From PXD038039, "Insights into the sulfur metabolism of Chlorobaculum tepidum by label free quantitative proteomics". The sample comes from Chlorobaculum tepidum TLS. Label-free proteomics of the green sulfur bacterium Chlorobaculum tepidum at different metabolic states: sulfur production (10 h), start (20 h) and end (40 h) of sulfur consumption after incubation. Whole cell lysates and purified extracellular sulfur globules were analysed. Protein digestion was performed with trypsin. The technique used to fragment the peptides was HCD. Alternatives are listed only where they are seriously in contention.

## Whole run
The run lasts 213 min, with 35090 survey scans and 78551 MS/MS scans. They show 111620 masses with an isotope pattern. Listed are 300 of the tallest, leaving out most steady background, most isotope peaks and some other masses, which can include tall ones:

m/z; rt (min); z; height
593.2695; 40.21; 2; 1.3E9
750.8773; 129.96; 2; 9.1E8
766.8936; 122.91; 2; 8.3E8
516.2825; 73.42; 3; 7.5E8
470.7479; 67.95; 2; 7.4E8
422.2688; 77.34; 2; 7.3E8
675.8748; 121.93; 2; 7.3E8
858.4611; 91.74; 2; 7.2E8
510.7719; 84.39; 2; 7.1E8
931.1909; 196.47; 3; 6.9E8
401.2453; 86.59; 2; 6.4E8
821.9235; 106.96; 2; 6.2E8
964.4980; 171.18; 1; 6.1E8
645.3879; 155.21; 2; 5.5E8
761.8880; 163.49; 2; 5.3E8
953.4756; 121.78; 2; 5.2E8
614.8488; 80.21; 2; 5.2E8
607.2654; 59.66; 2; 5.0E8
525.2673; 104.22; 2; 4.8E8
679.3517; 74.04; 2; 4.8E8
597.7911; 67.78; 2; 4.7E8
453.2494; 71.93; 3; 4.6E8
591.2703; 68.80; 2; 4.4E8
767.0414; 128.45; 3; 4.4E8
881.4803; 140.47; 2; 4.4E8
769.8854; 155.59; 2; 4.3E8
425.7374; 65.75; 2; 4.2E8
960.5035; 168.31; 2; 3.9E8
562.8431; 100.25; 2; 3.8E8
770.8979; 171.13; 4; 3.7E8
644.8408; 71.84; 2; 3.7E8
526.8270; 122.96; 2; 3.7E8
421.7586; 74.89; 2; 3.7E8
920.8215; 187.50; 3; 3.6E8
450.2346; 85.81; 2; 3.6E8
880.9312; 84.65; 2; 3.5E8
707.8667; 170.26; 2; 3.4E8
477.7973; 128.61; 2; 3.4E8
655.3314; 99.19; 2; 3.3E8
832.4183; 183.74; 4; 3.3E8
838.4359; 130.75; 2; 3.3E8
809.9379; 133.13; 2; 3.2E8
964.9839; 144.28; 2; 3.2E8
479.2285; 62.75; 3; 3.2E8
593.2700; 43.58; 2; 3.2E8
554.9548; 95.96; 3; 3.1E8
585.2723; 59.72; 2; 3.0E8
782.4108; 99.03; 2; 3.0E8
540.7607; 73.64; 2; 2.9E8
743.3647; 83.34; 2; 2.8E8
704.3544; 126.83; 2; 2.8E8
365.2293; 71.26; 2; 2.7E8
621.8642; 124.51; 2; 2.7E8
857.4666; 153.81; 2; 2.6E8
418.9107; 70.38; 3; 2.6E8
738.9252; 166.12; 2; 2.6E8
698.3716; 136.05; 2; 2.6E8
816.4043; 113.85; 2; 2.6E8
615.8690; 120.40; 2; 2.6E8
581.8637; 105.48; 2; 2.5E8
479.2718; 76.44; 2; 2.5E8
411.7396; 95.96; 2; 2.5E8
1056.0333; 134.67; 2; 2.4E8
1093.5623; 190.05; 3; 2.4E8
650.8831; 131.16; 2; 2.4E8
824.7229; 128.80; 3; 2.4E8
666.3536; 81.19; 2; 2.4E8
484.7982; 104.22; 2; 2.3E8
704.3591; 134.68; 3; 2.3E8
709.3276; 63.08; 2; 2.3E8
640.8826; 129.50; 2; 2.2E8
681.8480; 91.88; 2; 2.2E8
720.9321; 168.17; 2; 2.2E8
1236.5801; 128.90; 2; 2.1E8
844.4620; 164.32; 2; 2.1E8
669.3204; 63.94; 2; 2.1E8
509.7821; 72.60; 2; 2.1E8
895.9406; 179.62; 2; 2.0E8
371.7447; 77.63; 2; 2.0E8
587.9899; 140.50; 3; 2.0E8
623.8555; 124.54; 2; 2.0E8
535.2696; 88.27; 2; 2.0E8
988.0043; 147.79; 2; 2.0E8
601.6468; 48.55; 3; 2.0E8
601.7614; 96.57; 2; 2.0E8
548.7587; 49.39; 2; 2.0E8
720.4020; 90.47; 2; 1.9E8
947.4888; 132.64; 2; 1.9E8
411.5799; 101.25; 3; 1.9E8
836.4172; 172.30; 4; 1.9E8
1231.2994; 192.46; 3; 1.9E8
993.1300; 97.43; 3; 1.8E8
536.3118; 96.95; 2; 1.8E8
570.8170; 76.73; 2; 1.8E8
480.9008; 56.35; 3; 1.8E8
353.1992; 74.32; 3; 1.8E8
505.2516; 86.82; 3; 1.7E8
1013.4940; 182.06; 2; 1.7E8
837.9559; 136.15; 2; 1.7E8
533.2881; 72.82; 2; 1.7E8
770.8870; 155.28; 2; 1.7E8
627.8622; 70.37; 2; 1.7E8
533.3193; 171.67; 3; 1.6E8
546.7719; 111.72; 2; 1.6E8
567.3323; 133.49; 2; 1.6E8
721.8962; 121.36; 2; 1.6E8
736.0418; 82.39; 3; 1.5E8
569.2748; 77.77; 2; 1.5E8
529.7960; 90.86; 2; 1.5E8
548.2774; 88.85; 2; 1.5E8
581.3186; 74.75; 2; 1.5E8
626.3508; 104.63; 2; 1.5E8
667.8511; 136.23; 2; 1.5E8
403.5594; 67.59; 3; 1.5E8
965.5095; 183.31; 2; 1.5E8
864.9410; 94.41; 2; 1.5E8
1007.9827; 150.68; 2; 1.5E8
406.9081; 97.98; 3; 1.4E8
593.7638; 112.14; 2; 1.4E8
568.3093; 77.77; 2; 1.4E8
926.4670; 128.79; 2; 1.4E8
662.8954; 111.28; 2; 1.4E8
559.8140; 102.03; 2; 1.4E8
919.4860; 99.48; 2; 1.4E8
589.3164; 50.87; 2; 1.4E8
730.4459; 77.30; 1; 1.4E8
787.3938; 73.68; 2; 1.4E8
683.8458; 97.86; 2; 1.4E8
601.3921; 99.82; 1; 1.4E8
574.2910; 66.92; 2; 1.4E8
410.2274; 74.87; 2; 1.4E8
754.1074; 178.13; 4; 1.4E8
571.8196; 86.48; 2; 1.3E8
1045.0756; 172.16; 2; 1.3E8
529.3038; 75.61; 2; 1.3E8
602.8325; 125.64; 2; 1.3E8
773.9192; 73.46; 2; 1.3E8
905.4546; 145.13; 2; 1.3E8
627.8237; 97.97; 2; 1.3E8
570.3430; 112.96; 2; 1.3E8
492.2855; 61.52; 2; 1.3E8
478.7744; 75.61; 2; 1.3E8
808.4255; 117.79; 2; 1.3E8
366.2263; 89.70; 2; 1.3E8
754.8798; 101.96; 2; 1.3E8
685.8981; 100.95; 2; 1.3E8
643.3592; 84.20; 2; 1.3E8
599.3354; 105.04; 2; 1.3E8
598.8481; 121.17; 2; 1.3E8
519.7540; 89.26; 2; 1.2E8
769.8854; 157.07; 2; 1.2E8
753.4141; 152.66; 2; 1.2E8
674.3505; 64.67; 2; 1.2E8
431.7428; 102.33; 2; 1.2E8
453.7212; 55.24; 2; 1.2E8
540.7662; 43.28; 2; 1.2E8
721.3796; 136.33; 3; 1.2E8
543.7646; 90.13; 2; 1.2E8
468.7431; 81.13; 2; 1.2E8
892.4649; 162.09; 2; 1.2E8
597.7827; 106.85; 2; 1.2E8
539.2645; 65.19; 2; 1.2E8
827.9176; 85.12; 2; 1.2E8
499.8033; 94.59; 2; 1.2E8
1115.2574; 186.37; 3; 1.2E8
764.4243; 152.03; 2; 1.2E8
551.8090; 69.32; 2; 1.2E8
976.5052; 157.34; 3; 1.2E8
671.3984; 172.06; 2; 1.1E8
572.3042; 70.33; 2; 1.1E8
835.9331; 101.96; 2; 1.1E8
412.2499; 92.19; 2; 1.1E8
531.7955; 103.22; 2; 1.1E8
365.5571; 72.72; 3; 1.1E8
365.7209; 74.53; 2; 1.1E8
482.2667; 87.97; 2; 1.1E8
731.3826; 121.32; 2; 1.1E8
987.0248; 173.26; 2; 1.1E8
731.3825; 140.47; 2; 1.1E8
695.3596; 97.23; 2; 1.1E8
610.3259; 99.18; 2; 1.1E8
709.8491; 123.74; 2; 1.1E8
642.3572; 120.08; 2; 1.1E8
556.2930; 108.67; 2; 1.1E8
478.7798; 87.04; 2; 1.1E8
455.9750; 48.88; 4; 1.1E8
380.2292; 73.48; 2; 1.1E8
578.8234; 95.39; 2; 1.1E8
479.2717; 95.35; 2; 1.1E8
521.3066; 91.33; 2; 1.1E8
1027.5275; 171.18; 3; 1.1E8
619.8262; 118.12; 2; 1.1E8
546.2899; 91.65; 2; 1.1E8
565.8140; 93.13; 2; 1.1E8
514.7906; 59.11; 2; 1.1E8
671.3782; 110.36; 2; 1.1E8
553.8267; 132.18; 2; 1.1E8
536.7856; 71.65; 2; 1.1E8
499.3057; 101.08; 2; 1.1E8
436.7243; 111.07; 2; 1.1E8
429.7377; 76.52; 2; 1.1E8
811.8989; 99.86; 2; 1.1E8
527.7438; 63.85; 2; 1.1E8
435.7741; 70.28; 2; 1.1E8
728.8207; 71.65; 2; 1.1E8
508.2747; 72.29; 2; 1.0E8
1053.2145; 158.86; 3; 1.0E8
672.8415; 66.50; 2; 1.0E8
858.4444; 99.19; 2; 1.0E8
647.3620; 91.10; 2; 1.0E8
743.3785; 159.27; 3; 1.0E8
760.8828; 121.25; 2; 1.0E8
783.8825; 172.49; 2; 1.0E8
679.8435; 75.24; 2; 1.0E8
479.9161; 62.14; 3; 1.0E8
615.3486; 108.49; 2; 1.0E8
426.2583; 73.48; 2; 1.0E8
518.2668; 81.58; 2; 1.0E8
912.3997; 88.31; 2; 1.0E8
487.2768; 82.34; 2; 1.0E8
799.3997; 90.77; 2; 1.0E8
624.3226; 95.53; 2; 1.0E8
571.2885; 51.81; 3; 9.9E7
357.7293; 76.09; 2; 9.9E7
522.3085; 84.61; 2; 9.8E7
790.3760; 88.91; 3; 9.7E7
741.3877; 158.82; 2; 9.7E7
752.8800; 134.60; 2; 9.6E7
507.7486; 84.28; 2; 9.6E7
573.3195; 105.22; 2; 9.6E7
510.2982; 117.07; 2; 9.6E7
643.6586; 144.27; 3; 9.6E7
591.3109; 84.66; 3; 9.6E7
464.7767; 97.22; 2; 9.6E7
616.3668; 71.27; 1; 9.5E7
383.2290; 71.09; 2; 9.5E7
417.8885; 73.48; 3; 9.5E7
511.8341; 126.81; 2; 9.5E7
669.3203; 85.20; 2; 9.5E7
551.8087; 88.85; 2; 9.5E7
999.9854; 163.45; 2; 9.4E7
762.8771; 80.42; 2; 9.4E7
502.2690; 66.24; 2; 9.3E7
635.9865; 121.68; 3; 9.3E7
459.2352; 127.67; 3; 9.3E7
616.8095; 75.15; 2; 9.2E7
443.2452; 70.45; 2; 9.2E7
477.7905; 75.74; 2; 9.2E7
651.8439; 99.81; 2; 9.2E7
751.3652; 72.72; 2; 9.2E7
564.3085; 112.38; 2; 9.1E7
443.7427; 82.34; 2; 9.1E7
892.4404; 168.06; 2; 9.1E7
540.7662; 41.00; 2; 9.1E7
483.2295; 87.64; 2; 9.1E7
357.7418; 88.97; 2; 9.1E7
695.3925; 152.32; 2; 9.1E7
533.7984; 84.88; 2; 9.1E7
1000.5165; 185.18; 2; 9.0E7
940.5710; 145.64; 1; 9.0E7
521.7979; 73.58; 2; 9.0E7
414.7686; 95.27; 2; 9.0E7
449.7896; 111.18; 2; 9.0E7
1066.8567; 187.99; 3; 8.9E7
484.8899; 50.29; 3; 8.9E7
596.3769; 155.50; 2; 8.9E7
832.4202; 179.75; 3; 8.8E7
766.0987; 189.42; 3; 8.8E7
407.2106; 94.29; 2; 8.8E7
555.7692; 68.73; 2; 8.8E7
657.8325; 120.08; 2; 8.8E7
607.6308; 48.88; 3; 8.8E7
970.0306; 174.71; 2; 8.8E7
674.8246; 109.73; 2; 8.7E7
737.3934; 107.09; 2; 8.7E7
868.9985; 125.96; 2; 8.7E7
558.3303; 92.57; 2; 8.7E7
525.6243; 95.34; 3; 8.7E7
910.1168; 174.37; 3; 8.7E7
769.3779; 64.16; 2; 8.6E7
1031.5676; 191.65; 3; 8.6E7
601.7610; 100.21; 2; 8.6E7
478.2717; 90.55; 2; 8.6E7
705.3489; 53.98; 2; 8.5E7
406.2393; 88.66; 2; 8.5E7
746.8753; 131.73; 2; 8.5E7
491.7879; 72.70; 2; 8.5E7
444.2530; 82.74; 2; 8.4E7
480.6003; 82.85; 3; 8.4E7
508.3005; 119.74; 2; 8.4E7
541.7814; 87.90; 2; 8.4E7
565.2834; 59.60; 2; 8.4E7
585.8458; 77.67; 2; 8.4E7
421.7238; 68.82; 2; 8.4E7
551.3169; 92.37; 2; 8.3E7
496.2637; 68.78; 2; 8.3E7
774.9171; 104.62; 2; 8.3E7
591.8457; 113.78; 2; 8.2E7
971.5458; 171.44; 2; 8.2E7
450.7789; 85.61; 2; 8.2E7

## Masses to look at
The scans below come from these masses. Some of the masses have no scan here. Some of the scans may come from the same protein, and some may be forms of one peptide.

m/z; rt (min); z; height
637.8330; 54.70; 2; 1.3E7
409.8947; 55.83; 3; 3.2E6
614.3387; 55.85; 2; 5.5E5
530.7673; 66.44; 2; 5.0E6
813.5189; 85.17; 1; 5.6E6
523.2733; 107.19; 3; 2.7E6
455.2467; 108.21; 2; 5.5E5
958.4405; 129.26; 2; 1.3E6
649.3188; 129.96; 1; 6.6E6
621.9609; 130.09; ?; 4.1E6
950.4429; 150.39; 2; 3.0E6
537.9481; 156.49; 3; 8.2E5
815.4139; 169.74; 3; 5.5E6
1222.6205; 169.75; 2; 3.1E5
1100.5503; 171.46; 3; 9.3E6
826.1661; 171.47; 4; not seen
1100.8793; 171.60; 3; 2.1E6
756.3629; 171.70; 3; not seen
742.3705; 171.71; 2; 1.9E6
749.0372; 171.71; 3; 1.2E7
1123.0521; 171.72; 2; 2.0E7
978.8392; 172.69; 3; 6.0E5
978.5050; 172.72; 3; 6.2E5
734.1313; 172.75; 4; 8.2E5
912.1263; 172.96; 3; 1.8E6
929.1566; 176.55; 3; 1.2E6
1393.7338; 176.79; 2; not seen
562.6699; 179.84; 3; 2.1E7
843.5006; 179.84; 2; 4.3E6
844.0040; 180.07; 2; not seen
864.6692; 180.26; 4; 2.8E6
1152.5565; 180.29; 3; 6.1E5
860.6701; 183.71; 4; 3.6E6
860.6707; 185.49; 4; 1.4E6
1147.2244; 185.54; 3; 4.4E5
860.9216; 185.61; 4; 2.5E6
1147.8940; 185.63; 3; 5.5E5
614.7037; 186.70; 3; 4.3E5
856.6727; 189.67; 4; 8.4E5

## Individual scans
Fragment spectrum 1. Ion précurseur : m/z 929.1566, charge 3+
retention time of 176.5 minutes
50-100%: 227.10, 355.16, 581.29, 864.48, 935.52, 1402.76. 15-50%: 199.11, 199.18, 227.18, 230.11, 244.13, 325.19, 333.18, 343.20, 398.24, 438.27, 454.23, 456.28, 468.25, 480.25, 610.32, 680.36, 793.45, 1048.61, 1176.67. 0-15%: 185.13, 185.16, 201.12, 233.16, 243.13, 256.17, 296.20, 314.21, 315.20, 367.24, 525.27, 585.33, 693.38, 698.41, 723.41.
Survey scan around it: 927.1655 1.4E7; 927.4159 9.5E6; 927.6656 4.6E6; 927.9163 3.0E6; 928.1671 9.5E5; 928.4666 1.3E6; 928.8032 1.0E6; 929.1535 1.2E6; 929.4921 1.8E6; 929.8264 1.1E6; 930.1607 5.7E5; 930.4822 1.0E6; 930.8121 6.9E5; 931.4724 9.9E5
Best hit: LISAALEAGGVAGDGTPEQIAALVTFGEK - 0.99
Peak identities: {"185.13": "int AL", "199.11": "int TP", "199.18": "a2", "201.12": "int IS", "227.10": "int PE", "227.18": "b2", "230.11": "int SAA", "243.13": "int LE", "256.17": "int AAL", "296.20": "b3-H2O", "314.21": "b3", "333.18": "y3", "343.20": "int ISAA", "355.16": "int PEQ", "367.24": "b4-H2O", "438.27": "b5-H2O", "456.28": "b5", "468.25": "int PEQI", "480.25": "y4", "581.29": "y5", "610.32": "int PEQIAA", "680.36": "y6", "693.38": "y13-NH3²⁺", "698.41": "b7", "793.45": "y7", "864.48": "y8", "935.52": "y9", "1048.61": "y10", "1176.67": "y11", "1402.76": "y13"}

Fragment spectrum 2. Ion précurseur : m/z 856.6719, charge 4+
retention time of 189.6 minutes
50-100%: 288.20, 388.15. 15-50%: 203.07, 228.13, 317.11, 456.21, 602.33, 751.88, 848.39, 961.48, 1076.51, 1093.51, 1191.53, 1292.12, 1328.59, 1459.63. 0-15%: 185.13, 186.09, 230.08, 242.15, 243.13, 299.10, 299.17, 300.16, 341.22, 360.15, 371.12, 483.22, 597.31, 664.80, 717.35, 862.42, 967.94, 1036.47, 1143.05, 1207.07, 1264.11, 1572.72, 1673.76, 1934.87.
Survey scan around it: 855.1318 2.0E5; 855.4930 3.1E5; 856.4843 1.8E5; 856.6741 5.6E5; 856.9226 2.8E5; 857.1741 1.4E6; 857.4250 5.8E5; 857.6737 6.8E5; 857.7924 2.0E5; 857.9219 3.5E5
Best hit: SDNALGVALGIEVLHNFTLMHDDIMDQADLR - 0.99
Peak identities: {"185.13": "int AL", "186.09": "int NA", "203.07": "b2", "228.13": "int GVA", "230.08": "int DN", "242.15": "int ALG", "243.13": "int IE", "288.20": "y2", "299.10": "b3-H2O", "299.17": "int NAL", "300.16": "int GIE", "317.11": "b3", "341.22": "int ALGV", "360.15": "a4", "371.12": "b4-NH3", "388.15": "b4", "483.22": "b5-H2O", "602.33": "y5", "664.80": "y11²⁺", "717.35": "y6", "848.39": "y7", "961.48": "y8", "967.94": "y16²⁺", "1036.47": "y17²⁺", "1076.51": "y9", "1191.53": "y10", "1207.07": "y20²⁺", "1292.12": "y22²⁺", "1328.59": "y11", "1459.63": "y12", "1572.72": "y13", "1673.76": "y14", "1934.87": "y16"}

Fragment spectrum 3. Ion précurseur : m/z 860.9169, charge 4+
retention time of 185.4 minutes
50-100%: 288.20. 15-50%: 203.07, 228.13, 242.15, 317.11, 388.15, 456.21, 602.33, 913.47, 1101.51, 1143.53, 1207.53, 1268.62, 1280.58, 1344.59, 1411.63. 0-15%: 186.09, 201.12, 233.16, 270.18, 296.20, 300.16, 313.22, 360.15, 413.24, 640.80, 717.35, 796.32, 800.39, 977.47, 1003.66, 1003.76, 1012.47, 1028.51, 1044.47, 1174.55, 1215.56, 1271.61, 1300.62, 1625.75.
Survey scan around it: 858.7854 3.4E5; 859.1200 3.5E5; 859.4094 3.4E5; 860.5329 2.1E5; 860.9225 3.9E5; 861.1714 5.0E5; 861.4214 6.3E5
Relative to scan 2, this peptide measures about 16.98 Da heavier. Recurring here: scan 2's b2, b3, b4, y2, y5 and y6. Shifted by that mass, divided by the ion's charge: scan 2's y20²⁺ to 1215.56.
Best hit: SDNALGVALGIEVLHN[Deamidated]FTLMHDDIM[Oxidation]DQADLR - 0.60
Peak identities: {"186.09": "int NA", "203.07": "b2", "228.13": "int GVA", "242.15": "int ALG", "270.18": "int LGV", "288.20": "y2", "300.16": "int GIE", "317.11": "b3", "360.15": "a4", "388.15": "b4", "413.24": "int LGIE", "602.33": "y5", "717.35": "y6", "800.39": "y7-CH4SO", "913.47": "y8-CH4SO", "977.47": "y8", "1028.51": "y9-CH4SO", "1101.51": "y18²⁺", "1143.53": "y10-CH4SO", "1207.53": "y10", "1215.56": "y20²⁺", "1280.58": "y11-CH4SO", "1344.59": "y11", "1411.63": "y12-CH4SO", "1625.75": "y14-CH4SO"}

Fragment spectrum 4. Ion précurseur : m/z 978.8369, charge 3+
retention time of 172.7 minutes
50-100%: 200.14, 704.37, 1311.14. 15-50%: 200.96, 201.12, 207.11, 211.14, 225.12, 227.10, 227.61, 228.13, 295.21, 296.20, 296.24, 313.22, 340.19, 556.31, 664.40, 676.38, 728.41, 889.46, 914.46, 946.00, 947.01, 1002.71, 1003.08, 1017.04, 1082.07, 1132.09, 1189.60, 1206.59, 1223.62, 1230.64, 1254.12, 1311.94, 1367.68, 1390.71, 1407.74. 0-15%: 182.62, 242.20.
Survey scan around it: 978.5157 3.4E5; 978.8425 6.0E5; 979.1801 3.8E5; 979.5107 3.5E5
Best hit: AKINEDTEAALAALDALPFEEGRGYLR picked at isotope +1 - 0.90
Peak identities: {"200.14": "b2", "211.14": "int LP", "228.13": "int IN", "295.21": "b3-H2O", "296.20": "b3-NH3", "313.22": "b3", "556.31": "b5", "664.40": "y5", "704.37": "y12²⁺", "889.46": "y16²⁺", "946.00": "y17²⁺", "1017.04": "y19²⁺", "1132.09": "y21²⁺", "1189.60": "y22²⁺", "1206.59": "y10-NH3", "1223.62": "y10", "1254.12": "y23²⁺", "1311.14": "y24²⁺", "1367.68": "y25²⁺", "1390.71": "y12-NH3", "1407.74": "y12"}

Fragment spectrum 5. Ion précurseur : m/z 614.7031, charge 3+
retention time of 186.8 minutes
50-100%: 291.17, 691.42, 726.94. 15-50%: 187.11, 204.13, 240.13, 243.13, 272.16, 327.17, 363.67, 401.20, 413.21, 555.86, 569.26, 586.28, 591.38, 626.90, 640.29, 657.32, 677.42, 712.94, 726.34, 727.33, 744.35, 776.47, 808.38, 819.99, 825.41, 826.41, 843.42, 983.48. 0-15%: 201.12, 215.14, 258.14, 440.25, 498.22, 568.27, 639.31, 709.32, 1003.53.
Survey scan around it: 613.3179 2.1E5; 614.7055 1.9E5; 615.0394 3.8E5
Best hit: RIRPFLTLLAAEAVSGK - 0.90
Peak identities: {"187.11": "y2-NH3", "204.13": "y2", "240.13": "int AVS-H2O", "258.14": "int AVS", "291.17": "y3", "555.86": "b9²⁺", "591.38": "b10²⁺", "626.90": "b11²⁺", "691.42": "b12²⁺", "726.94": "b13²⁺", "776.47": "b14²⁺", "819.99": "b15²⁺"}

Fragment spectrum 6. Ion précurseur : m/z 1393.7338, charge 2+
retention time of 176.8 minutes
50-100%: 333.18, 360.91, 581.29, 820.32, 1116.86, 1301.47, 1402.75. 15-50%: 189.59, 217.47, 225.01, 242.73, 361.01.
Best hit: LISAALEAGGVAGDGTPEQIAALVTFGEK picked at isotope +1 - 0.60
Peak identities: {"333.18": "y3", "581.29": "y5", "1402.75": "y13"}

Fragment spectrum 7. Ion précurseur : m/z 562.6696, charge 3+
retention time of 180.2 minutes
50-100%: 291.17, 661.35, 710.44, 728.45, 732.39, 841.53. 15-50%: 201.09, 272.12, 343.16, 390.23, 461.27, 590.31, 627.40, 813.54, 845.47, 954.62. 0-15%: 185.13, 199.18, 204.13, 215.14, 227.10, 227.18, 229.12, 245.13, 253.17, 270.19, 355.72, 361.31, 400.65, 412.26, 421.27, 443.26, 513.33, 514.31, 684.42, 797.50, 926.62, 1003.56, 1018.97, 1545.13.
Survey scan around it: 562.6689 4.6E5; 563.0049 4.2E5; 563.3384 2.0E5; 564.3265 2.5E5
Relative to scan 5, the neutral mass is about 156.10 Da lighter. Recurring here: scan 5's y2 and y3. Moved by the same mass, divided by the ion's charge: that scan's b10²⁺ to 513.33 (b9²⁺ here).
Best hit: IRPFLTLLAAEAVSGK - 0.99
Peak identities: {"185.13": "int LA", "199.18": "int LL-CO", "201.09": "int AE", "204.13": "y2", "215.14": "int LT", "227.18": "int LL", "245.13": "int PF", "253.17": "b2-NH3", "270.19": "b2", "272.12": "int AAE", "291.17": "y3", "343.16": "int AAEA", "355.72": "b6-H2O²⁺", "390.23": "y4", "412.26": "b7-H2O²⁺", "421.27": "b7²⁺", "443.26": "y5-H2O", "461.27": "y5", "513.33": "b9²⁺", "514.31": "b4", "590.31": "y6", "627.40": "b5", "661.35": "y7", "710.44": "b6-H2O", "728.45": "b6", "732.39": "y8", "813.54": "a7", "841.53": "b7", "845.47": "y9", "926.62": "a8", "954.62": "b8"}

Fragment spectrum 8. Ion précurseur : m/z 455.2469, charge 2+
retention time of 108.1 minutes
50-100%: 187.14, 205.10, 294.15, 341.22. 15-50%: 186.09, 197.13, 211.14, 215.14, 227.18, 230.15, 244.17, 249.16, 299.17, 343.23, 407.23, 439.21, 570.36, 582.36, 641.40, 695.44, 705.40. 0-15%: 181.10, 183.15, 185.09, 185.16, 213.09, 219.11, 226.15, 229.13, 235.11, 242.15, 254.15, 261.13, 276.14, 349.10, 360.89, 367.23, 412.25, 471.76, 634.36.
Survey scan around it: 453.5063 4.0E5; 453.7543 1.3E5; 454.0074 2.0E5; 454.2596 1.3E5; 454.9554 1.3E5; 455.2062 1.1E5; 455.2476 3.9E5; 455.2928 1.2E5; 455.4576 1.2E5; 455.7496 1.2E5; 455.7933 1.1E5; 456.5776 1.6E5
Best hit: GFANILM[Oxidation]K - 0.99
Peak identities: {"205.10": "b2", "230.15": "y2-CH4SO", "276.14": "b3", "294.15": "y2", "299.17": "int ANI", "341.22": "int NIL", "343.23": "y3-CH4SO", "407.23": "y3", "412.25": "int ANIL", "570.36": "y5-CH4SO", "634.36": "y5", "641.40": "y6-CH4SO", "705.40": "y6"}

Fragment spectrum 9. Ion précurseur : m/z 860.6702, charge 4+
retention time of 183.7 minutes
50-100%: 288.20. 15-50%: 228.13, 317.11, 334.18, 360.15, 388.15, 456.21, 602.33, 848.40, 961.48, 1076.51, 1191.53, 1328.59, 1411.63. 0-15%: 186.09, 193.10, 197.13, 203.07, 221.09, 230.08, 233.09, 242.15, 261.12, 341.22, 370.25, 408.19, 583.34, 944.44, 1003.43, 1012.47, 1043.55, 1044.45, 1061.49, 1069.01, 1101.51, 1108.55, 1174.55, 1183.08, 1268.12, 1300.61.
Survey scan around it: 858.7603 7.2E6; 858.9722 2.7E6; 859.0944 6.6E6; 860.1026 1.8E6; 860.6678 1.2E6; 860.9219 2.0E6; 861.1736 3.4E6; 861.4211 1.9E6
Compared with scan 2, the neutral mass is about 15.99 Da heavier. Recurring here: scan 2's b4, y2, y5, y7, y8, y9, y10 and y11.
Best hit: SDNALGVALGIEVLHNFTLM[Oxidation]HDDIMDQADLR - 0.90
Peak identities: {"186.09": "int NA", "203.07": "b2", "228.13": "int GVA", "230.08": "int DN", "242.15": "int ALG", "288.20": "y2", "317.11": "b3", "341.22": "int ALGV", "360.15": "a4", "388.15": "b4", "602.33": "y5", "848.40": "y7", "961.48": "y8", "1076.51": "y9", "1191.53": "y10", "1328.59": "y11", "1411.63": "y12-CH4SO"}

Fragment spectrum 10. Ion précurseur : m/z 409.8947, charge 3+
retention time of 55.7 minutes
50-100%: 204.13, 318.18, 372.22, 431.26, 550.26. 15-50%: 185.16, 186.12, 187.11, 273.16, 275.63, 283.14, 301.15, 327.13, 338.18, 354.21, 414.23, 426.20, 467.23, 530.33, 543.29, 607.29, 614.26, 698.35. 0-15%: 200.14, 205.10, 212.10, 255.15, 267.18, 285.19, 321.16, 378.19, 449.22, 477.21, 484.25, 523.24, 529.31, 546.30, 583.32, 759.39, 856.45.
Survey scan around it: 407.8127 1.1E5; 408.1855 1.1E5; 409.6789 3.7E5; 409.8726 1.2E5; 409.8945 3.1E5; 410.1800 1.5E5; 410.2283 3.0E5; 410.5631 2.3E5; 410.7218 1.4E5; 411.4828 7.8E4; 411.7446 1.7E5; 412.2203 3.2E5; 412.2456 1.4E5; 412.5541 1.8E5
Best hit: SGKVPGGDVINGK - 0.99
Peak identities: {"186.12": "y2-H2O", "187.11": "y2-NH3", "204.13": "y2", "212.10": "int PGG", "255.15": "b3-H2O", "273.16": "b3", "285.19": "int GKV", "301.15": "y3-NH3", "318.18": "y3", "327.13": "int PGGD", "354.21": "b4-H2O", "372.22": "b4", "414.23": "y4-NH3", "426.20": "int PGGDV", "431.26": "y4", "530.33": "y5", "583.32": "b7", "698.35": "b8", "759.39": "y8", "856.45": "y9"}

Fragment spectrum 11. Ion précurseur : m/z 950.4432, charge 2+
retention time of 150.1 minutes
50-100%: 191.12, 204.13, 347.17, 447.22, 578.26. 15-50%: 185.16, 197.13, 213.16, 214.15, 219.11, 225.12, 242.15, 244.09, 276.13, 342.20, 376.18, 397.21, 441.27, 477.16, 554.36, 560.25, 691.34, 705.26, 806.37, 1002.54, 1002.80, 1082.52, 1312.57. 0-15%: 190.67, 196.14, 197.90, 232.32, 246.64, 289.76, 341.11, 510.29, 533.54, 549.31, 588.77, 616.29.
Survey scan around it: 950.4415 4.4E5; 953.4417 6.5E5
Best hit: AFQIQDDYLDIMAGDGK - 0.99
Peak identities: {"191.12": "a2", "204.13": "y2", "214.15": "int QI-CO", "219.11": "b2", "242.15": "int QI", "244.09": "int QD", "276.13": "int FQ", "342.20": "int LDI", "347.17": "b3", "376.18": "y4", "447.22": "y5", "560.25": "y6-H2O", "578.26": "y6", "691.34": "y7", "806.37": "y8", "1082.52": "y10", "1312.57": "y12"}

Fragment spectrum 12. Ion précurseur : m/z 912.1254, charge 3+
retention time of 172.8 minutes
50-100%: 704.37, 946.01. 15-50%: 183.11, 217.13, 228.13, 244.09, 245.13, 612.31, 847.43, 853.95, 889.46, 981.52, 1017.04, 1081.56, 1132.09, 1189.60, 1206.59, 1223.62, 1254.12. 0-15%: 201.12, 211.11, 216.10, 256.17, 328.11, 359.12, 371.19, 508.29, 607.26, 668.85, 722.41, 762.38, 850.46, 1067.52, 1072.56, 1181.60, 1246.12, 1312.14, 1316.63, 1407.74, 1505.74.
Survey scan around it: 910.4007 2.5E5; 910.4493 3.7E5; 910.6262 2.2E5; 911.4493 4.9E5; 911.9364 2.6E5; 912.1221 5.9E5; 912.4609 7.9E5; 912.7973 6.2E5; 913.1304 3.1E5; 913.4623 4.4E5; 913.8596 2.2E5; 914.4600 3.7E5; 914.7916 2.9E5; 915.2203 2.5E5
Best hit: INEDTEAALAALDALPFEEGRGYLR - 0.99
Peak identities: {"211.11": "b2-NH3", "216.10": "int NE-CO", "217.13": "int PF-CO", "228.13": "b2", "244.09": "int NE", "245.13": "int PF", "256.17": "int AAL", "359.12": "int NED", "371.19": "int AALD", "508.29": "y4", "612.31": "y10²⁺", "668.85": "y11²⁺", "704.37": "y12²⁺", "850.46": "y7", "853.95": "y15²⁺", "889.46": "y16²⁺", "946.01": "y17²⁺", "981.52": "y18²⁺", "1017.04": "y19²⁺", "1072.56": "y20-H2O²⁺", "1081.56": "y20²⁺", "1132.09": "y21²⁺", "1189.60": "y22²⁺", "1206.59": "y10-NH3", "1223.62": "y10", "1254.12": "y23²⁺", "1407.74": "y12", "1505.74": "y13-NH3"}

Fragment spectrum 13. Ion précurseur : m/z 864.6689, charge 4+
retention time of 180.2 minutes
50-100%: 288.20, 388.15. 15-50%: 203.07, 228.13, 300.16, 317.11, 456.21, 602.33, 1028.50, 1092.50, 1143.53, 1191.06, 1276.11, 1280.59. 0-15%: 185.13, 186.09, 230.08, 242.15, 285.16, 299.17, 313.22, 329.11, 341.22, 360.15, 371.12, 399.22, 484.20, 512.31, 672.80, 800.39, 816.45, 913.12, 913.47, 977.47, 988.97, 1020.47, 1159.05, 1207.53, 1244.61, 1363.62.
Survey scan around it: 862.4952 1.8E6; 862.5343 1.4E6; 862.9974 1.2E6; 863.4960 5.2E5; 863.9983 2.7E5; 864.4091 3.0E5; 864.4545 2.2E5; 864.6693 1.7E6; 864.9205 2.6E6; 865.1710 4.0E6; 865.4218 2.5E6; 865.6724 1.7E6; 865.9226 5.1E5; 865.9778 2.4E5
Relative to scan 9, the neutral mass is about 15.99 Da heavier. Recurring here: that scan's b2, b3, b4, y2 and y5. Moved by the same mass: that scan's y8 to 977.47, y9 to 1092.50, y10 to 1207.53.
Best hit: SDNALGVALGIEVLHNFTLM[Oxidation]HDDIM[Oxidation]DQADLR - 0.90
Peak identities: {"185.13": "int AL", "186.09": "int NA", "203.07": "b2", "228.13": "int GVA", "230.08": "int DN", "242.15": "int ALG", "288.20": "y2", "299.17": "int NAL", "300.16": "int GIE", "317.11": "b3", "341.22": "int ALGV", "360.15": "a4", "371.12": "b4-NH3", "388.15": "b4", "399.22": "int GIEV", "484.20": "b5-NH3", "602.33": "y5", "672.80": "y11²⁺", "800.39": "y7-CH4SO", "913.47": "y8-CH4SO", "977.47": "y8", "1028.50": "y9-CH4SO", "1092.50": "y9", "1143.53": "y10-CH4SO", "1207.53": "y10", "1280.59": "y11-CH4SO"}

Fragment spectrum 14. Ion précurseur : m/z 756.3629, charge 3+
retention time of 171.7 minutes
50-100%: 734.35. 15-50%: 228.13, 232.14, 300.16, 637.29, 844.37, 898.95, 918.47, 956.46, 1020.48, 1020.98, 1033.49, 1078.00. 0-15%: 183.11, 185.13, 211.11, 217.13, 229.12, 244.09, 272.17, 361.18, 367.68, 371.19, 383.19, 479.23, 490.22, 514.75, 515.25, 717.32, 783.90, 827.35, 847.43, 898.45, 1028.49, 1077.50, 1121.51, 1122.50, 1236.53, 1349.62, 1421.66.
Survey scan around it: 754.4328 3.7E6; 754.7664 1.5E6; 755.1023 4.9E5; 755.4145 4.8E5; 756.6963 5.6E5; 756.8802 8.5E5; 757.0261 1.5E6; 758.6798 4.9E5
Best hit: no peptide assigned

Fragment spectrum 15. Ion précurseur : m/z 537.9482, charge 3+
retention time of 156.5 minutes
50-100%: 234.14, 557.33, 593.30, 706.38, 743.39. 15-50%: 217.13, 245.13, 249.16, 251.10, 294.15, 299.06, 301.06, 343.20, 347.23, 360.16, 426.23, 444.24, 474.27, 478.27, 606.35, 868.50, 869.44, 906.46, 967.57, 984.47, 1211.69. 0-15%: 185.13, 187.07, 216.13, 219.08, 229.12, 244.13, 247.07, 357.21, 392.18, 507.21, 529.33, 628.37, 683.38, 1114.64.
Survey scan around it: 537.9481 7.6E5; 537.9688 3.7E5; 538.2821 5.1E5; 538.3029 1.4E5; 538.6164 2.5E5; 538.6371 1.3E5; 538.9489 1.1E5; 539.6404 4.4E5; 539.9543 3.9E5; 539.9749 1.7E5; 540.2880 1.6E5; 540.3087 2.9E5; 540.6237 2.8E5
Best hit: KDVTIADYLDMISK - 0.99
Peak identities: {"187.07": "int AD", "216.13": "a2", "219.08": "int DM-CO", "229.12": "int LD", "234.14": "y2", "244.13": "b2", "247.07": "int DM", "343.20": "b3", "347.23": "y3", "360.16": "int LDM", "392.18": "int DYL", "426.23": "b4-H2O", "444.24": "b4", "478.27": "y4", "507.21": "int DYLD", "529.33": "a5", "557.33": "b5", "593.30": "y5", "628.37": "b6", "706.38": "y6", "743.39": "b7", "869.44": "y7", "906.46": "b8", "984.47": "y8"}
Likely also present: IATDPFVGKLTFFR, charge 3, m/z 537.97; its peaks: b2 185.13, y5 683.38, y7 868.50, y8 967.57, y9 1114.64, y10 1211.69

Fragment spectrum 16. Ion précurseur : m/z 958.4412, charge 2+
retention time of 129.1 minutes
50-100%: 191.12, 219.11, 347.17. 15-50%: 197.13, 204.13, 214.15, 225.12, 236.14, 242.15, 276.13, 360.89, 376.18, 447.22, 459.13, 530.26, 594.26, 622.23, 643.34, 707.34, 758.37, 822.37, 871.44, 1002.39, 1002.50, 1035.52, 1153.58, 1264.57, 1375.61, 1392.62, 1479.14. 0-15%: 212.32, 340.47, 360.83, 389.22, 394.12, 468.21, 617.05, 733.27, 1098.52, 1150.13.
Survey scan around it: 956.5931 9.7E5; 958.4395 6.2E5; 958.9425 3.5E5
Against scan 11, this peptide measures about 16.00 Da heavier. Recurring here: that scan's b2, b3, y2, y4 and y5. Shifted by that mass: that scan's y6 to 594.26, y7 to 707.34, y8 to 822.37, y10 to 1098.52.
Best hit: AFQIQDDYLDIM[Oxidation]AGDGK - 0.99
Peak identities: {"191.12": "a2", "204.13": "y2", "214.15": "int QI-CO", "219.11": "b2", "242.15": "int QI", "276.13": "int FQ", "347.17": "b3", "376.18": "y4", "389.22": "int FQI", "394.12": "int DDY", "447.22": "y5", "530.26": "y6-CH4SO", "594.26": "y6", "643.34": "y7-CH4SO", "707.34": "y7", "758.37": "y8-CH4SO", "822.37": "y8", "1098.52": "y10", "1264.57": "y12-CH4SO", "1392.62": "y13-CH4SO"}

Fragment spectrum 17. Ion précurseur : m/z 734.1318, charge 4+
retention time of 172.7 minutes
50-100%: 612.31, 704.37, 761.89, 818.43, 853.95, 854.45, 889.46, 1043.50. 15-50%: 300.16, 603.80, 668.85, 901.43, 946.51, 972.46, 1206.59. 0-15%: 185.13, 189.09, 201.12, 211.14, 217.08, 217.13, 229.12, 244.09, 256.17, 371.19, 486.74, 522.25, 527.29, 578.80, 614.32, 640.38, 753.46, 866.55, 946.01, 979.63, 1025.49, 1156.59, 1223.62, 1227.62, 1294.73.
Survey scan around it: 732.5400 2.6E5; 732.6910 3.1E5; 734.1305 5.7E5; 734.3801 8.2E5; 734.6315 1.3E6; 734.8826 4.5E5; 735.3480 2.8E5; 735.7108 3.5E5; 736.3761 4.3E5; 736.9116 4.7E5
Relative to scan 12, this peptide measures about 199.14 Da heavier. Recurring here: scan 12's y10, y10²⁺, y11²⁺, y12²⁺, y15²⁺, y16²⁺ and y17²⁺.
Best hit: AKINEDTEAALAALDALPFEEGRGYLR - 0.90
Peak identities: {"185.13": "int AL", "189.09": "int DT-CO", "201.12": "int LD-CO", "211.14": "int LP", "217.08": "int DT", "229.12": "int LD", "244.09": "int NE", "256.17": "int AAL", "300.16": "int ALD", "371.19": "int AALD", "486.74": "b9²⁺", "522.25": "b10²⁺", "578.80": "b11²⁺", "603.80": "y10-NH3²⁺", "612.31": "y10²⁺", "614.32": "b12²⁺", "668.85": "y11²⁺", "704.37": "y12²⁺", "761.89": "y13²⁺", "818.43": "y14²⁺", "853.95": "y15²⁺", "854.45": "y15²⁺+i", "889.46": "y16²⁺", "901.43": "b8", "946.01": "y17²⁺", "946.51": "y17²⁺+i", "972.46": "b9", "1025.49": "b10-H2O", "1043.50": "b10", "1156.59": "b11", "1206.59": "y10-NH3", "1223.62": "y10", "1227.62": "b12"}

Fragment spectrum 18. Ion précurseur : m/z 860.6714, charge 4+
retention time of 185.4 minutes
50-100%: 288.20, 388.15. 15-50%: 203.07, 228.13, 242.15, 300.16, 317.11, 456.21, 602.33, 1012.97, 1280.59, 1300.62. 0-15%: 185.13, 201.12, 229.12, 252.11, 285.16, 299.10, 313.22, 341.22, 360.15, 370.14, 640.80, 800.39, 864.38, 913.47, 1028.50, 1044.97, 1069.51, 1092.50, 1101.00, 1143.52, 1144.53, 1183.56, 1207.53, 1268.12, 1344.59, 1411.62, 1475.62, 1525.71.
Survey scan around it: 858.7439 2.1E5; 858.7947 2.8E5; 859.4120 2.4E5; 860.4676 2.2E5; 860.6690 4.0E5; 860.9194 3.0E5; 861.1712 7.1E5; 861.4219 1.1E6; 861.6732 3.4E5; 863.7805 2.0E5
Same precursor as scan 9, but 2 min later. A modification may sit on another residue here, which would move the fragments between the two sites. Recurring here: scan 9's b2, b3, b4, y2 and y5.
Best hit: SDNALGVALGIEVLHNFTLMHDDIM[Oxidation]DQADLR - 0.90
Peak identities: {"185.13": "int AL", "201.12": "int EV-CO", "203.07": "b2", "228.13": "int GVA", "229.12": "int EV", "242.15": "int ALG", "252.11": "int HN", "288.20": "y2", "299.10": "b3-H2O", "300.16": "int GIE", "317.11": "b3", "341.22": "int ALGV", "360.15": "a4", "370.14": "b4-H2O", "388.15": "b4", "602.33": "y5", "800.39": "y7-CH4SO", "864.38": "y7", "913.47": "y8-CH4SO", "1028.50": "y9-CH4SO", "1092.50": "y9", "1101.00": "y18²⁺", "1143.52": "y10-CH4SO", "1144.53": "y10-CH4SO+i", "1207.53": "y10", "1280.59": "y11-CH4SO", "1344.59": "y11", "1411.62": "y12-CH4SO", "1475.62": "y12"}

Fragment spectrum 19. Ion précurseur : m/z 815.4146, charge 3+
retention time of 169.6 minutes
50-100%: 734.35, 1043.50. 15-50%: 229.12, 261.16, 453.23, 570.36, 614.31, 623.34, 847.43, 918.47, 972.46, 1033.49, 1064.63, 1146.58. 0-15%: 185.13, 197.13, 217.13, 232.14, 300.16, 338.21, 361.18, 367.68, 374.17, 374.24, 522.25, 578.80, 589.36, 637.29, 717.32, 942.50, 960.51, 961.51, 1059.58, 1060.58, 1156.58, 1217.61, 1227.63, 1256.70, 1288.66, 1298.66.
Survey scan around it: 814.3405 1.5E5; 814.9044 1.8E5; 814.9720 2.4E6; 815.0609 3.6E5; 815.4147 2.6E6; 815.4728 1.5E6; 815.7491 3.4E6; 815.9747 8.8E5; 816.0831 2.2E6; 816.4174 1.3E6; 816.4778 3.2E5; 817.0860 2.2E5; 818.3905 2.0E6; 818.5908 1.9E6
Compared with scan 17, the neutral mass is about 489.28 Da lighter. Shared peaks include scan 17's b9, b10, b10²⁺, b11, b11²⁺, b12 and b12²⁺. Moved by the same mass, divided by the ion's charge: that scan's y10 to 734.35 (y6 here), y10²⁺ to 367.68 (y6²⁺ here).
Best hit: AKINEDTEAALAALDALPFEEGR - 0.99
Peak identities: {"185.13": "int AL", "229.12": "int LD", "232.14": "y2", "300.16": "int ALD", "361.18": "y3", "367.68": "y6²⁺", "374.17": "int PFE", "522.25": "b10²⁺", "578.80": "b11²⁺", "614.31": "b12²⁺", "637.29": "y5", "717.32": "y6-NH3", "734.35": "y6", "847.43": "y7", "918.47": "y8", "972.46": "b9", "1033.49": "y9", "1043.50": "b10", "1146.58": "y10", "1156.58": "b11", "1217.61": "y11", "1227.63": "b12", "1288.66": "y12", "1298.66": "b13"}

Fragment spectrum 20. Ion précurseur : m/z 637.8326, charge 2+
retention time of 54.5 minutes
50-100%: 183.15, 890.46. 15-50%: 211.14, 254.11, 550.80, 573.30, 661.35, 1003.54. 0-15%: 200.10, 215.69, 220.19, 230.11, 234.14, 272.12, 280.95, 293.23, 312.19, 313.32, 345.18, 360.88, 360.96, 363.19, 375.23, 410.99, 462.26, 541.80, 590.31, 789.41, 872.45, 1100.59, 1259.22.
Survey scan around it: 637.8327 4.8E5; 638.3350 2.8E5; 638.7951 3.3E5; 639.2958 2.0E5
Best hit: SSPITQAQVESK - 0.99
Peak identities: {"183.15": "int PI-CO", "200.10": "int QA", "211.14": "int PI", "230.11": "int TQ", "234.14": "y2", "254.11": "b3-H2O", "272.12": "b3", "312.19": "int PIT", "345.18": "y3-H2O", "363.19": "y3", "462.26": "y4", "541.80": "y10-H2O²⁺", "550.80": "y10²⁺", "590.31": "y5", "661.35": "y6", "789.41": "y7", "872.45": "y8-H2O", "890.46": "y8", "1003.54": "y9", "1100.59": "y10"}

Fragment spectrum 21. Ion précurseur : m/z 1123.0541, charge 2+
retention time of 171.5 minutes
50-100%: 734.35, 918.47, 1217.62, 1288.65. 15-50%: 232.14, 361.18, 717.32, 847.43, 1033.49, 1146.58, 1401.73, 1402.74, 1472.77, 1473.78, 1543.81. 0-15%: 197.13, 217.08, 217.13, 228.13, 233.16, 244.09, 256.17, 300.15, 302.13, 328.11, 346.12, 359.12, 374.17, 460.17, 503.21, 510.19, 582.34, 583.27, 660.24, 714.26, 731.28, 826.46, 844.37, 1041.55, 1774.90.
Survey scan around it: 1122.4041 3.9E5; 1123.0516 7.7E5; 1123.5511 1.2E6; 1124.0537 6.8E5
Relative to scan 19, this peptide measures about 199.13 Da lighter. Shared peaks include that scan's y3, y6, y7, y8, y9, y10, y11 and y12. Moved by the same mass: scan 19's b10 to 844.37 (b8 here).
Best hit: INEDTEAALAALDALPFEEGR - 0.99
Peak identities: {"217.08": "int DT", "228.13": "b2", "232.14": "y2", "244.09": "int NE", "256.17": "int AAL", "300.15": "int ALD", "302.13": "int TEA", "328.11": "int EDT-H2O", "346.12": "int EDT", "359.12": "int NED", "361.18": "y3", "374.17": "int PFE", "460.17": "int NEDT", "503.21": "int PFEE", "717.32": "y6-NH3", "734.35": "y6", "844.37": "b8", "847.43": "y7", "918.47": "y8", "1033.49": "y9", "1146.58": "y10", "1217.62": "y11", "1288.65": "y12", "1401.73": "y13", "1402.74": "y13+i", "1472.77": "y14", "1473.78": "y14+i", "1543.81": "y15"}

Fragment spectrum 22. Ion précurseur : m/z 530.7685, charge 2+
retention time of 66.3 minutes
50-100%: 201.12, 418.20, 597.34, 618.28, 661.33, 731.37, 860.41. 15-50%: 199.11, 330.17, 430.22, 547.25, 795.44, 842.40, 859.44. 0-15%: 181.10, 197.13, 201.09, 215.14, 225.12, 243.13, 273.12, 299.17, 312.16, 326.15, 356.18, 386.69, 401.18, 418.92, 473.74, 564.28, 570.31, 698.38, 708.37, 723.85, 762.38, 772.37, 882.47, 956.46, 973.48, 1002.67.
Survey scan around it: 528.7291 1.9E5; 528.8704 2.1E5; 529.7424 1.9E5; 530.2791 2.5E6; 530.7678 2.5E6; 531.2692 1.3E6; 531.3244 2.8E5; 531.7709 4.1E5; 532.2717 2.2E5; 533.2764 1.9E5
Best hit: SLELAEGADR - 0.99
Peak identities: {"201.09": "int AE", "201.12": "b2", "215.14": "int LE-CO", "225.12": "int LE-H2O", "243.13": "int LE", "273.12": "y2-NH3", "312.16": "b3-H2O", "330.17": "b3", "401.18": "y4-NH3", "418.20": "y4", "547.25": "y5", "618.28": "y6", "731.37": "y7", "842.40": "y8-H2O", "860.41": "y8", "956.46": "y9-NH3"}
Likely also present: LSPTPEM[Oxidation]IR, charge 2, m/z 530.28; its peaks: y4 564.28, y5 661.33, y6 762.38, y7 859.44

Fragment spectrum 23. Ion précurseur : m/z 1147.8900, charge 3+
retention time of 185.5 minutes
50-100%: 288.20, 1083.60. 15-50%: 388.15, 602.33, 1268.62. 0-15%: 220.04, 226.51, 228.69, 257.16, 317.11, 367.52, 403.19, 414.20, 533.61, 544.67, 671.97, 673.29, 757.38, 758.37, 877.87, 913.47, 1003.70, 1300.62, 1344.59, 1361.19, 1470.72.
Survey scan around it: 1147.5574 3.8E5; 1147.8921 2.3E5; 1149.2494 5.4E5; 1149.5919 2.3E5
Best hit: SDNALGVALGIEVLHN[Deamidated]FTLMHDDIM[Oxidation]DQADLR picked at isotope +1 - 0.60
Peak identities: {"288.20": "y2", "317.11": "b3", "388.15": "b4", "414.20": "int DNAL", "602.33": "y5", "913.47": "y8-CH4SO", "1268.62": "y22-CH4SO²⁺", "1300.62": "y22²⁺", "1344.59": "y11", "1470.72": "y26²⁺"}

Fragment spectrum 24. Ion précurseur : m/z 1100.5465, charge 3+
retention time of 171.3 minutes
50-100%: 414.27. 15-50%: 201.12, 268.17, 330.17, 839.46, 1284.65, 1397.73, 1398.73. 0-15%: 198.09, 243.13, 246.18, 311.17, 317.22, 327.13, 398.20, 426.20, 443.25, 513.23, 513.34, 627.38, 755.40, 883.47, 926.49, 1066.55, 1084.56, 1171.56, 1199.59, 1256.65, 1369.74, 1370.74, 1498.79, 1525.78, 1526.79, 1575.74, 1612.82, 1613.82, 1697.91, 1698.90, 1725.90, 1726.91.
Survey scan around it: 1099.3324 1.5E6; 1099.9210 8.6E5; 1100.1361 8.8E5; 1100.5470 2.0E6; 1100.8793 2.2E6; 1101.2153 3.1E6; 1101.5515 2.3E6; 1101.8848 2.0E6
Best hit: SLELAEGADRELLQSIFDNNGTSPDNVPAVK - 0.99
Peak identities: {"201.12": "b2", "243.13": "int LE", "246.18": "y2", "268.17": "int VPA", "311.17": "int NVP", "317.22": "y3", "327.13": "int PDN", "330.17": "b3", "414.27": "y4", "426.20": "int PDNV", "443.25": "b4", "513.34": "y5", "627.38": "y6", "839.46": "y8", "926.49": "y9", "1066.55": "y11-H2O", "1084.56": "y11", "1171.56": "b11", "1256.65": "a12", "1284.65": "b12", "1369.74": "a13", "1370.74": "a13+i", "1397.73": "b13", "1398.73": "b13+i", "1525.78": "b14", "1526.79": "b14+i", "1612.82": "b15", "1613.82": "b15+i", "1697.91": "a16", "1698.90": "a16+i", "1725.90": "b16", "1726.91": "b16+i"}

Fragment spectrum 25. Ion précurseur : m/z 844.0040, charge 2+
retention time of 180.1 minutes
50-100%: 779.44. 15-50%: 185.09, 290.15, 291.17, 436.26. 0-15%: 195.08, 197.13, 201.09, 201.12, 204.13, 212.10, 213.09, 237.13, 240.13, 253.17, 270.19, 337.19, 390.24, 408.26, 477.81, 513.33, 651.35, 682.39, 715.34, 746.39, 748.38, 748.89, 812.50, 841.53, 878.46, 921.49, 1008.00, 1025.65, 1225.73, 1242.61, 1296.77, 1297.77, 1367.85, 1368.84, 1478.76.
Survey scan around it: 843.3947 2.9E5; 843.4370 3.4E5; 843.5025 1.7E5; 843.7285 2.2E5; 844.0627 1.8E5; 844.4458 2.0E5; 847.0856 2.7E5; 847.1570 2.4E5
Best hit: IRPFLTLLAAEAVSGK picked at isotope +1 - 0.99
Peak identities: {"204.13": "y2", "253.17": "b2-NH3", "270.19": "b2", "291.17": "y3", "390.24": "y4", "477.81": "b8²⁺", "513.33": "b9²⁺", "841.53": "b7", "1025.65": "b9", "1225.73": "b11", "1296.77": "b12", "1297.77": "b12+i"}

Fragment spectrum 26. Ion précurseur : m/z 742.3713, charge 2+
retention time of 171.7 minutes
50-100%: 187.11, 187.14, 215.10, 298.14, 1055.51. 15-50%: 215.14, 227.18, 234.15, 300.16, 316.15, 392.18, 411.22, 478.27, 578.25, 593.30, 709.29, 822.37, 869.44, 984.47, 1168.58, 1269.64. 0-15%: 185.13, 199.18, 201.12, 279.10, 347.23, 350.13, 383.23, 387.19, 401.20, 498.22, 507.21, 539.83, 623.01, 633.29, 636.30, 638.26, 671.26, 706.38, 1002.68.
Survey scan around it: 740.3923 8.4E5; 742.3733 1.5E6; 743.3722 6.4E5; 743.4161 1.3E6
Relative to scan 15, the neutral mass is about 128.09 Da lighter. Shared peaks include that scan's y2, y3, y4, y5, y6, y7 and y8. Shifted by that mass: scan 15's b3 to 215.10 (b2 here), b4 to 316.15 (b3 here).
Best hit: DVTIADYLDMISK - 0.99
Peak identities: {"185.13": "int IA", "187.11": "a2", "187.14": "int TI-CO", "201.12": "int VT", "215.10": "b2", "215.14": "int TI", "234.15": "y2", "279.10": "int DY", "298.14": "b3-H2O", "300.16": "int IAD", "316.15": "b3", "347.23": "y3", "350.13": "int ADY", "392.18": "int DYL", "401.20": "int TIAD", "411.22": "b4-H2O", "478.27": "y4", "507.21": "int DYLD", "593.30": "y5", "706.38": "y6", "869.44": "y7", "984.47": "y8", "1055.51": "y9", "1168.58": "y10", "1269.64": "y11"}

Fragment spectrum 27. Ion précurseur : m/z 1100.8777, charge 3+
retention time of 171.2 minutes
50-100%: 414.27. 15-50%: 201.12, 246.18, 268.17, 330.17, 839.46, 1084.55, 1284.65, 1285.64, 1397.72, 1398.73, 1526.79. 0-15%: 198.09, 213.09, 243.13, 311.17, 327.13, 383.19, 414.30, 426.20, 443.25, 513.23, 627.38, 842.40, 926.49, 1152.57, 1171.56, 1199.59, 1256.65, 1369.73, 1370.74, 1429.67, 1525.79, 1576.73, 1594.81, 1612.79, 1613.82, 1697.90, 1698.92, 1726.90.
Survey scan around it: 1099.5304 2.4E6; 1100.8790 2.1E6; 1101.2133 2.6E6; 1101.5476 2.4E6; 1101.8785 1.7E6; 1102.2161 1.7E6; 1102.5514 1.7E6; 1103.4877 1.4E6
Against scan 24, this peptide measures about 0.99 Da heavier. The peaks in common include that scan's b13, b14, y2, y4, y6, y8, y9 and y11.
Best hit: SLELAEGADRELLQSIFDNN[Deamidated]GTSPDNVPAVK - 0.98
Peak identities: {"201.12": "b2", "213.09": "int PD", "243.13": "int LE", "246.18": "y2", "268.17": "int VPA", "311.17": "int NVP", "327.13": "int PDN", "330.17": "b3", "414.27": "y4", "426.20": "int PDNV", "443.25": "b4", "627.38": "y6", "839.46": "y8", "926.49": "y9", "1084.55": "y11", "1171.56": "b11", "1199.59": "y12", "1256.65": "a12", "1284.65": "b12", "1285.64": "b12+i", "1369.73": "a13", "1370.74": "a13+i", "1397.72": "b13", "1398.73": "b13+i", "1525.79": "b14", "1526.79": "b14+i", "1594.81": "b15-H2O"}

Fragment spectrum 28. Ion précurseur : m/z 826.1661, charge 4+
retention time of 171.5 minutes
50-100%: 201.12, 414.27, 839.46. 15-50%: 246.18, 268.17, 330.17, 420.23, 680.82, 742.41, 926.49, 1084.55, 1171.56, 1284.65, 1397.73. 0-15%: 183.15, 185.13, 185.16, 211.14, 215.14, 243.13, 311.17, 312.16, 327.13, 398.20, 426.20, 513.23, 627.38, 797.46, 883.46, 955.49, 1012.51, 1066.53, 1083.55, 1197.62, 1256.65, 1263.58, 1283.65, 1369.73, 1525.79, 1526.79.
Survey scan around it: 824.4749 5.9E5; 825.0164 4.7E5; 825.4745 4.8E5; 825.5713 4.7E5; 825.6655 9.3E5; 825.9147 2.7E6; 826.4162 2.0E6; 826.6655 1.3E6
Best hit: SLELAEGADRELLQSIFDNNGTSPDNVPAVK picked at isotope +2 - 0.80; SLELAEGADRELLQSIFDNN[Deamidated]GTSPDNVPAVK picked at isotope +1 - 0.10
A deamidated peptide is hard to tell from a heavier isotope of the unmodified one.
Peak identities, taking the likeliest candidate: {"185.13": "int LA", "201.12": "b2", "215.14": "int LE-CO", "243.13": "int LE", "246.18": "y2", "268.17": "int VPA", "311.17": "int NVP", "312.16": "b3-H2O", "327.13": "int PDN", "330.17": "b3", "414.27": "y4", "420.23": "y8²⁺", "426.20": "int PDNV", "627.38": "y6", "742.41": "y7", "839.46": "y8", "926.49": "y9", "1171.56": "b11", "1256.65": "a12", "1284.65": "b12", "1369.73": "a13", "1397.73": "b13", "1525.79": "b14", "1526.79": "b14+i"}

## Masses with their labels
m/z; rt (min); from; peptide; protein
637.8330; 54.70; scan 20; SSPITQAQVESK; Isoprenyl synthetase (Q8KFR6)
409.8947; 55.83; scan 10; SGKVPGGDVINGK; Isoprenyl synthetase (Q8KFR6)
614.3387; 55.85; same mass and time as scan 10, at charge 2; SGKVPGGDVINGK; Isoprenyl synthetase (Q8KFR6)
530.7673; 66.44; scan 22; SLELAEGADR; Isoprenyl synthetase (Q8KFR6)
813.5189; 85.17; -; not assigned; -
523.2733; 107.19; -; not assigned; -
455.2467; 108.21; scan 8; GFANILM[Oxidation]K; Isoprenyl synthetase (Q8KFR6)
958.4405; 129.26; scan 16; AFQIQDDYLDIM[Oxidation]AGDGK; Isoprenyl synthetase (Q8KFR6)
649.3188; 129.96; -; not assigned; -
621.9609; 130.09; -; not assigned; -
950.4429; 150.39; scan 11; AFQIQDDYLDIMAGDGK; Isoprenyl synthetase (Q8KFR6)
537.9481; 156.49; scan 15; KDVTIADYLDMISK; Isoprenyl synthetase (Q8KFR6)
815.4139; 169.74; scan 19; AKINEDTEAALAALDALPFEEGR; Isoprenyl synthetase (Q8KFR6)
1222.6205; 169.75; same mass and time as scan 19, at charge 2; AKINEDTEAALAALDALPFEEGR; Isoprenyl synthetase (Q8KFR6)
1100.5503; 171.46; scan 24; SLELAEGADRELLQSIFDNNGTSPDNVPAVK; Isoprenyl synthetase (Q8KFR6)
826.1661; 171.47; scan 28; SLELAEGADRELLQSIFDNNGTSPDNVPAVK picked at isotope +2 (uncertain); Isoprenyl synthetase (Q8KFR6)
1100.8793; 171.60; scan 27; SLELAEGADRELLQSIFDNN[Deamidated]GTSPDNVPAVK; Isoprenyl synthetase (Q8KFR6)
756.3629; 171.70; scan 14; not assigned; -
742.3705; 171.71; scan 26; DVTIADYLDMISK; Isoprenyl synthetase (Q8KFR6)
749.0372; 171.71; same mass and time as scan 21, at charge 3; INEDTEAALAALDALPFEEGR; Isoprenyl synthetase (Q8KFR6)
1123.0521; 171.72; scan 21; INEDTEAALAALDALPFEEGR; Isoprenyl synthetase (Q8KFR6)
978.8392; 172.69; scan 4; AKINEDTEAALAALDALPFEEGRGYLR picked at isotope +1; Isoprenyl synthetase (Q8KFR6)
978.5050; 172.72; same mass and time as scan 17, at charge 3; AKINEDTEAALAALDALPFEEGRGYLR; Isoprenyl synthetase (Q8KFR6)
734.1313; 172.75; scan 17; AKINEDTEAALAALDALPFEEGRGYLR; Isoprenyl synthetase (Q8KFR6)
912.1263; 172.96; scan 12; INEDTEAALAALDALPFEEGRGYLR; Isoprenyl synthetase (Q8KFR6)
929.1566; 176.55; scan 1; LISAALEAGGVAGDGTPEQIAALVTFGEK; Isoprenyl synthetase (Q8KFR6)
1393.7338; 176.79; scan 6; LISAALEAGGVAGDGTPEQIAALVTFGEK picked at isotope +1 (uncertain); Isoprenyl synthetase (Q8KFR6), if the peptide is right
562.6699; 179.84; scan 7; IRPFLTLLAAEAVSGK; Isoprenyl synthetase (Q8KFR6)
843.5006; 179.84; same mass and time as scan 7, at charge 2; IRPFLTLLAAEAVSGK; Isoprenyl synthetase (Q8KFR6)
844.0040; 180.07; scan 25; IRPFLTLLAAEAVSGK picked at isotope +1; Isoprenyl synthetase (Q8KFR6)
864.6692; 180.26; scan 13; SDNALGVALGIEVLHNFTLM[Oxidation]HDDIM[Oxidation]DQADLR; Isoprenyl synthetase (Q8KFR6)
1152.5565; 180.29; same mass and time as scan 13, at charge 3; SDNALGVALGIEVLHNFTLM[Oxidation]HDDIM[Oxidation]DQADLR; Isoprenyl synthetase (Q8KFR6)
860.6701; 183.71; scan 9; SDNALGVALGIEVLHNFTLM[Oxidation]HDDIMDQADLR; Isoprenyl synthetase (Q8KFR6)
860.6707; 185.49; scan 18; SDNALGVALGIEVLHNFTLMHDDIM[Oxidation]DQADLR; Isoprenyl synthetase (Q8KFR6)
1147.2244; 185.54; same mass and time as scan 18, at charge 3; SDNALGVALGIEVLHNFTLMHDDIM[Oxidation]DQADLR; Isoprenyl synthetase (Q8KFR6)
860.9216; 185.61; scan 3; SDNALGVALGIEVLHN[Deamidated]FTLMHDDIM[Oxidation]DQADLR (uncertain); Isoprenyl synthetase (Q8KFR6), if the peptide is right
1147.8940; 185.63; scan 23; SDNALGVALGIEVLHN[Deamidated]FTLMHDDIM[Oxidation]DQADLR picked at isotope +1 (uncertain); Isoprenyl synthetase (Q8KFR6), if the peptide is right
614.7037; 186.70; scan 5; RIRPFLTLLAAEAVSGK; Isoprenyl synthetase (Q8KFR6)
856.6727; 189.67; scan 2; SDNALGVALGIEVLHNFTLMHDDIMDQADLR; Isoprenyl synthetase (Q8KFR6)

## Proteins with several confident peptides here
- Scans 1, 2, 4, 5, 7, 8, 9, 10, 11, 12, 13, 15, 16, 17, 18, 19, 20, 21, 22, 24, 25, 26, 27 and 28: 16 peptides of Isoprenyl synthetase (CT0256, Q8KFR6). These scans cover residues 2-13, 51-98, 164-177, 182-210, 214-243, 251-281 and 295-329 of its 332 residues. Scans 3, 6 and 23 may belong here too.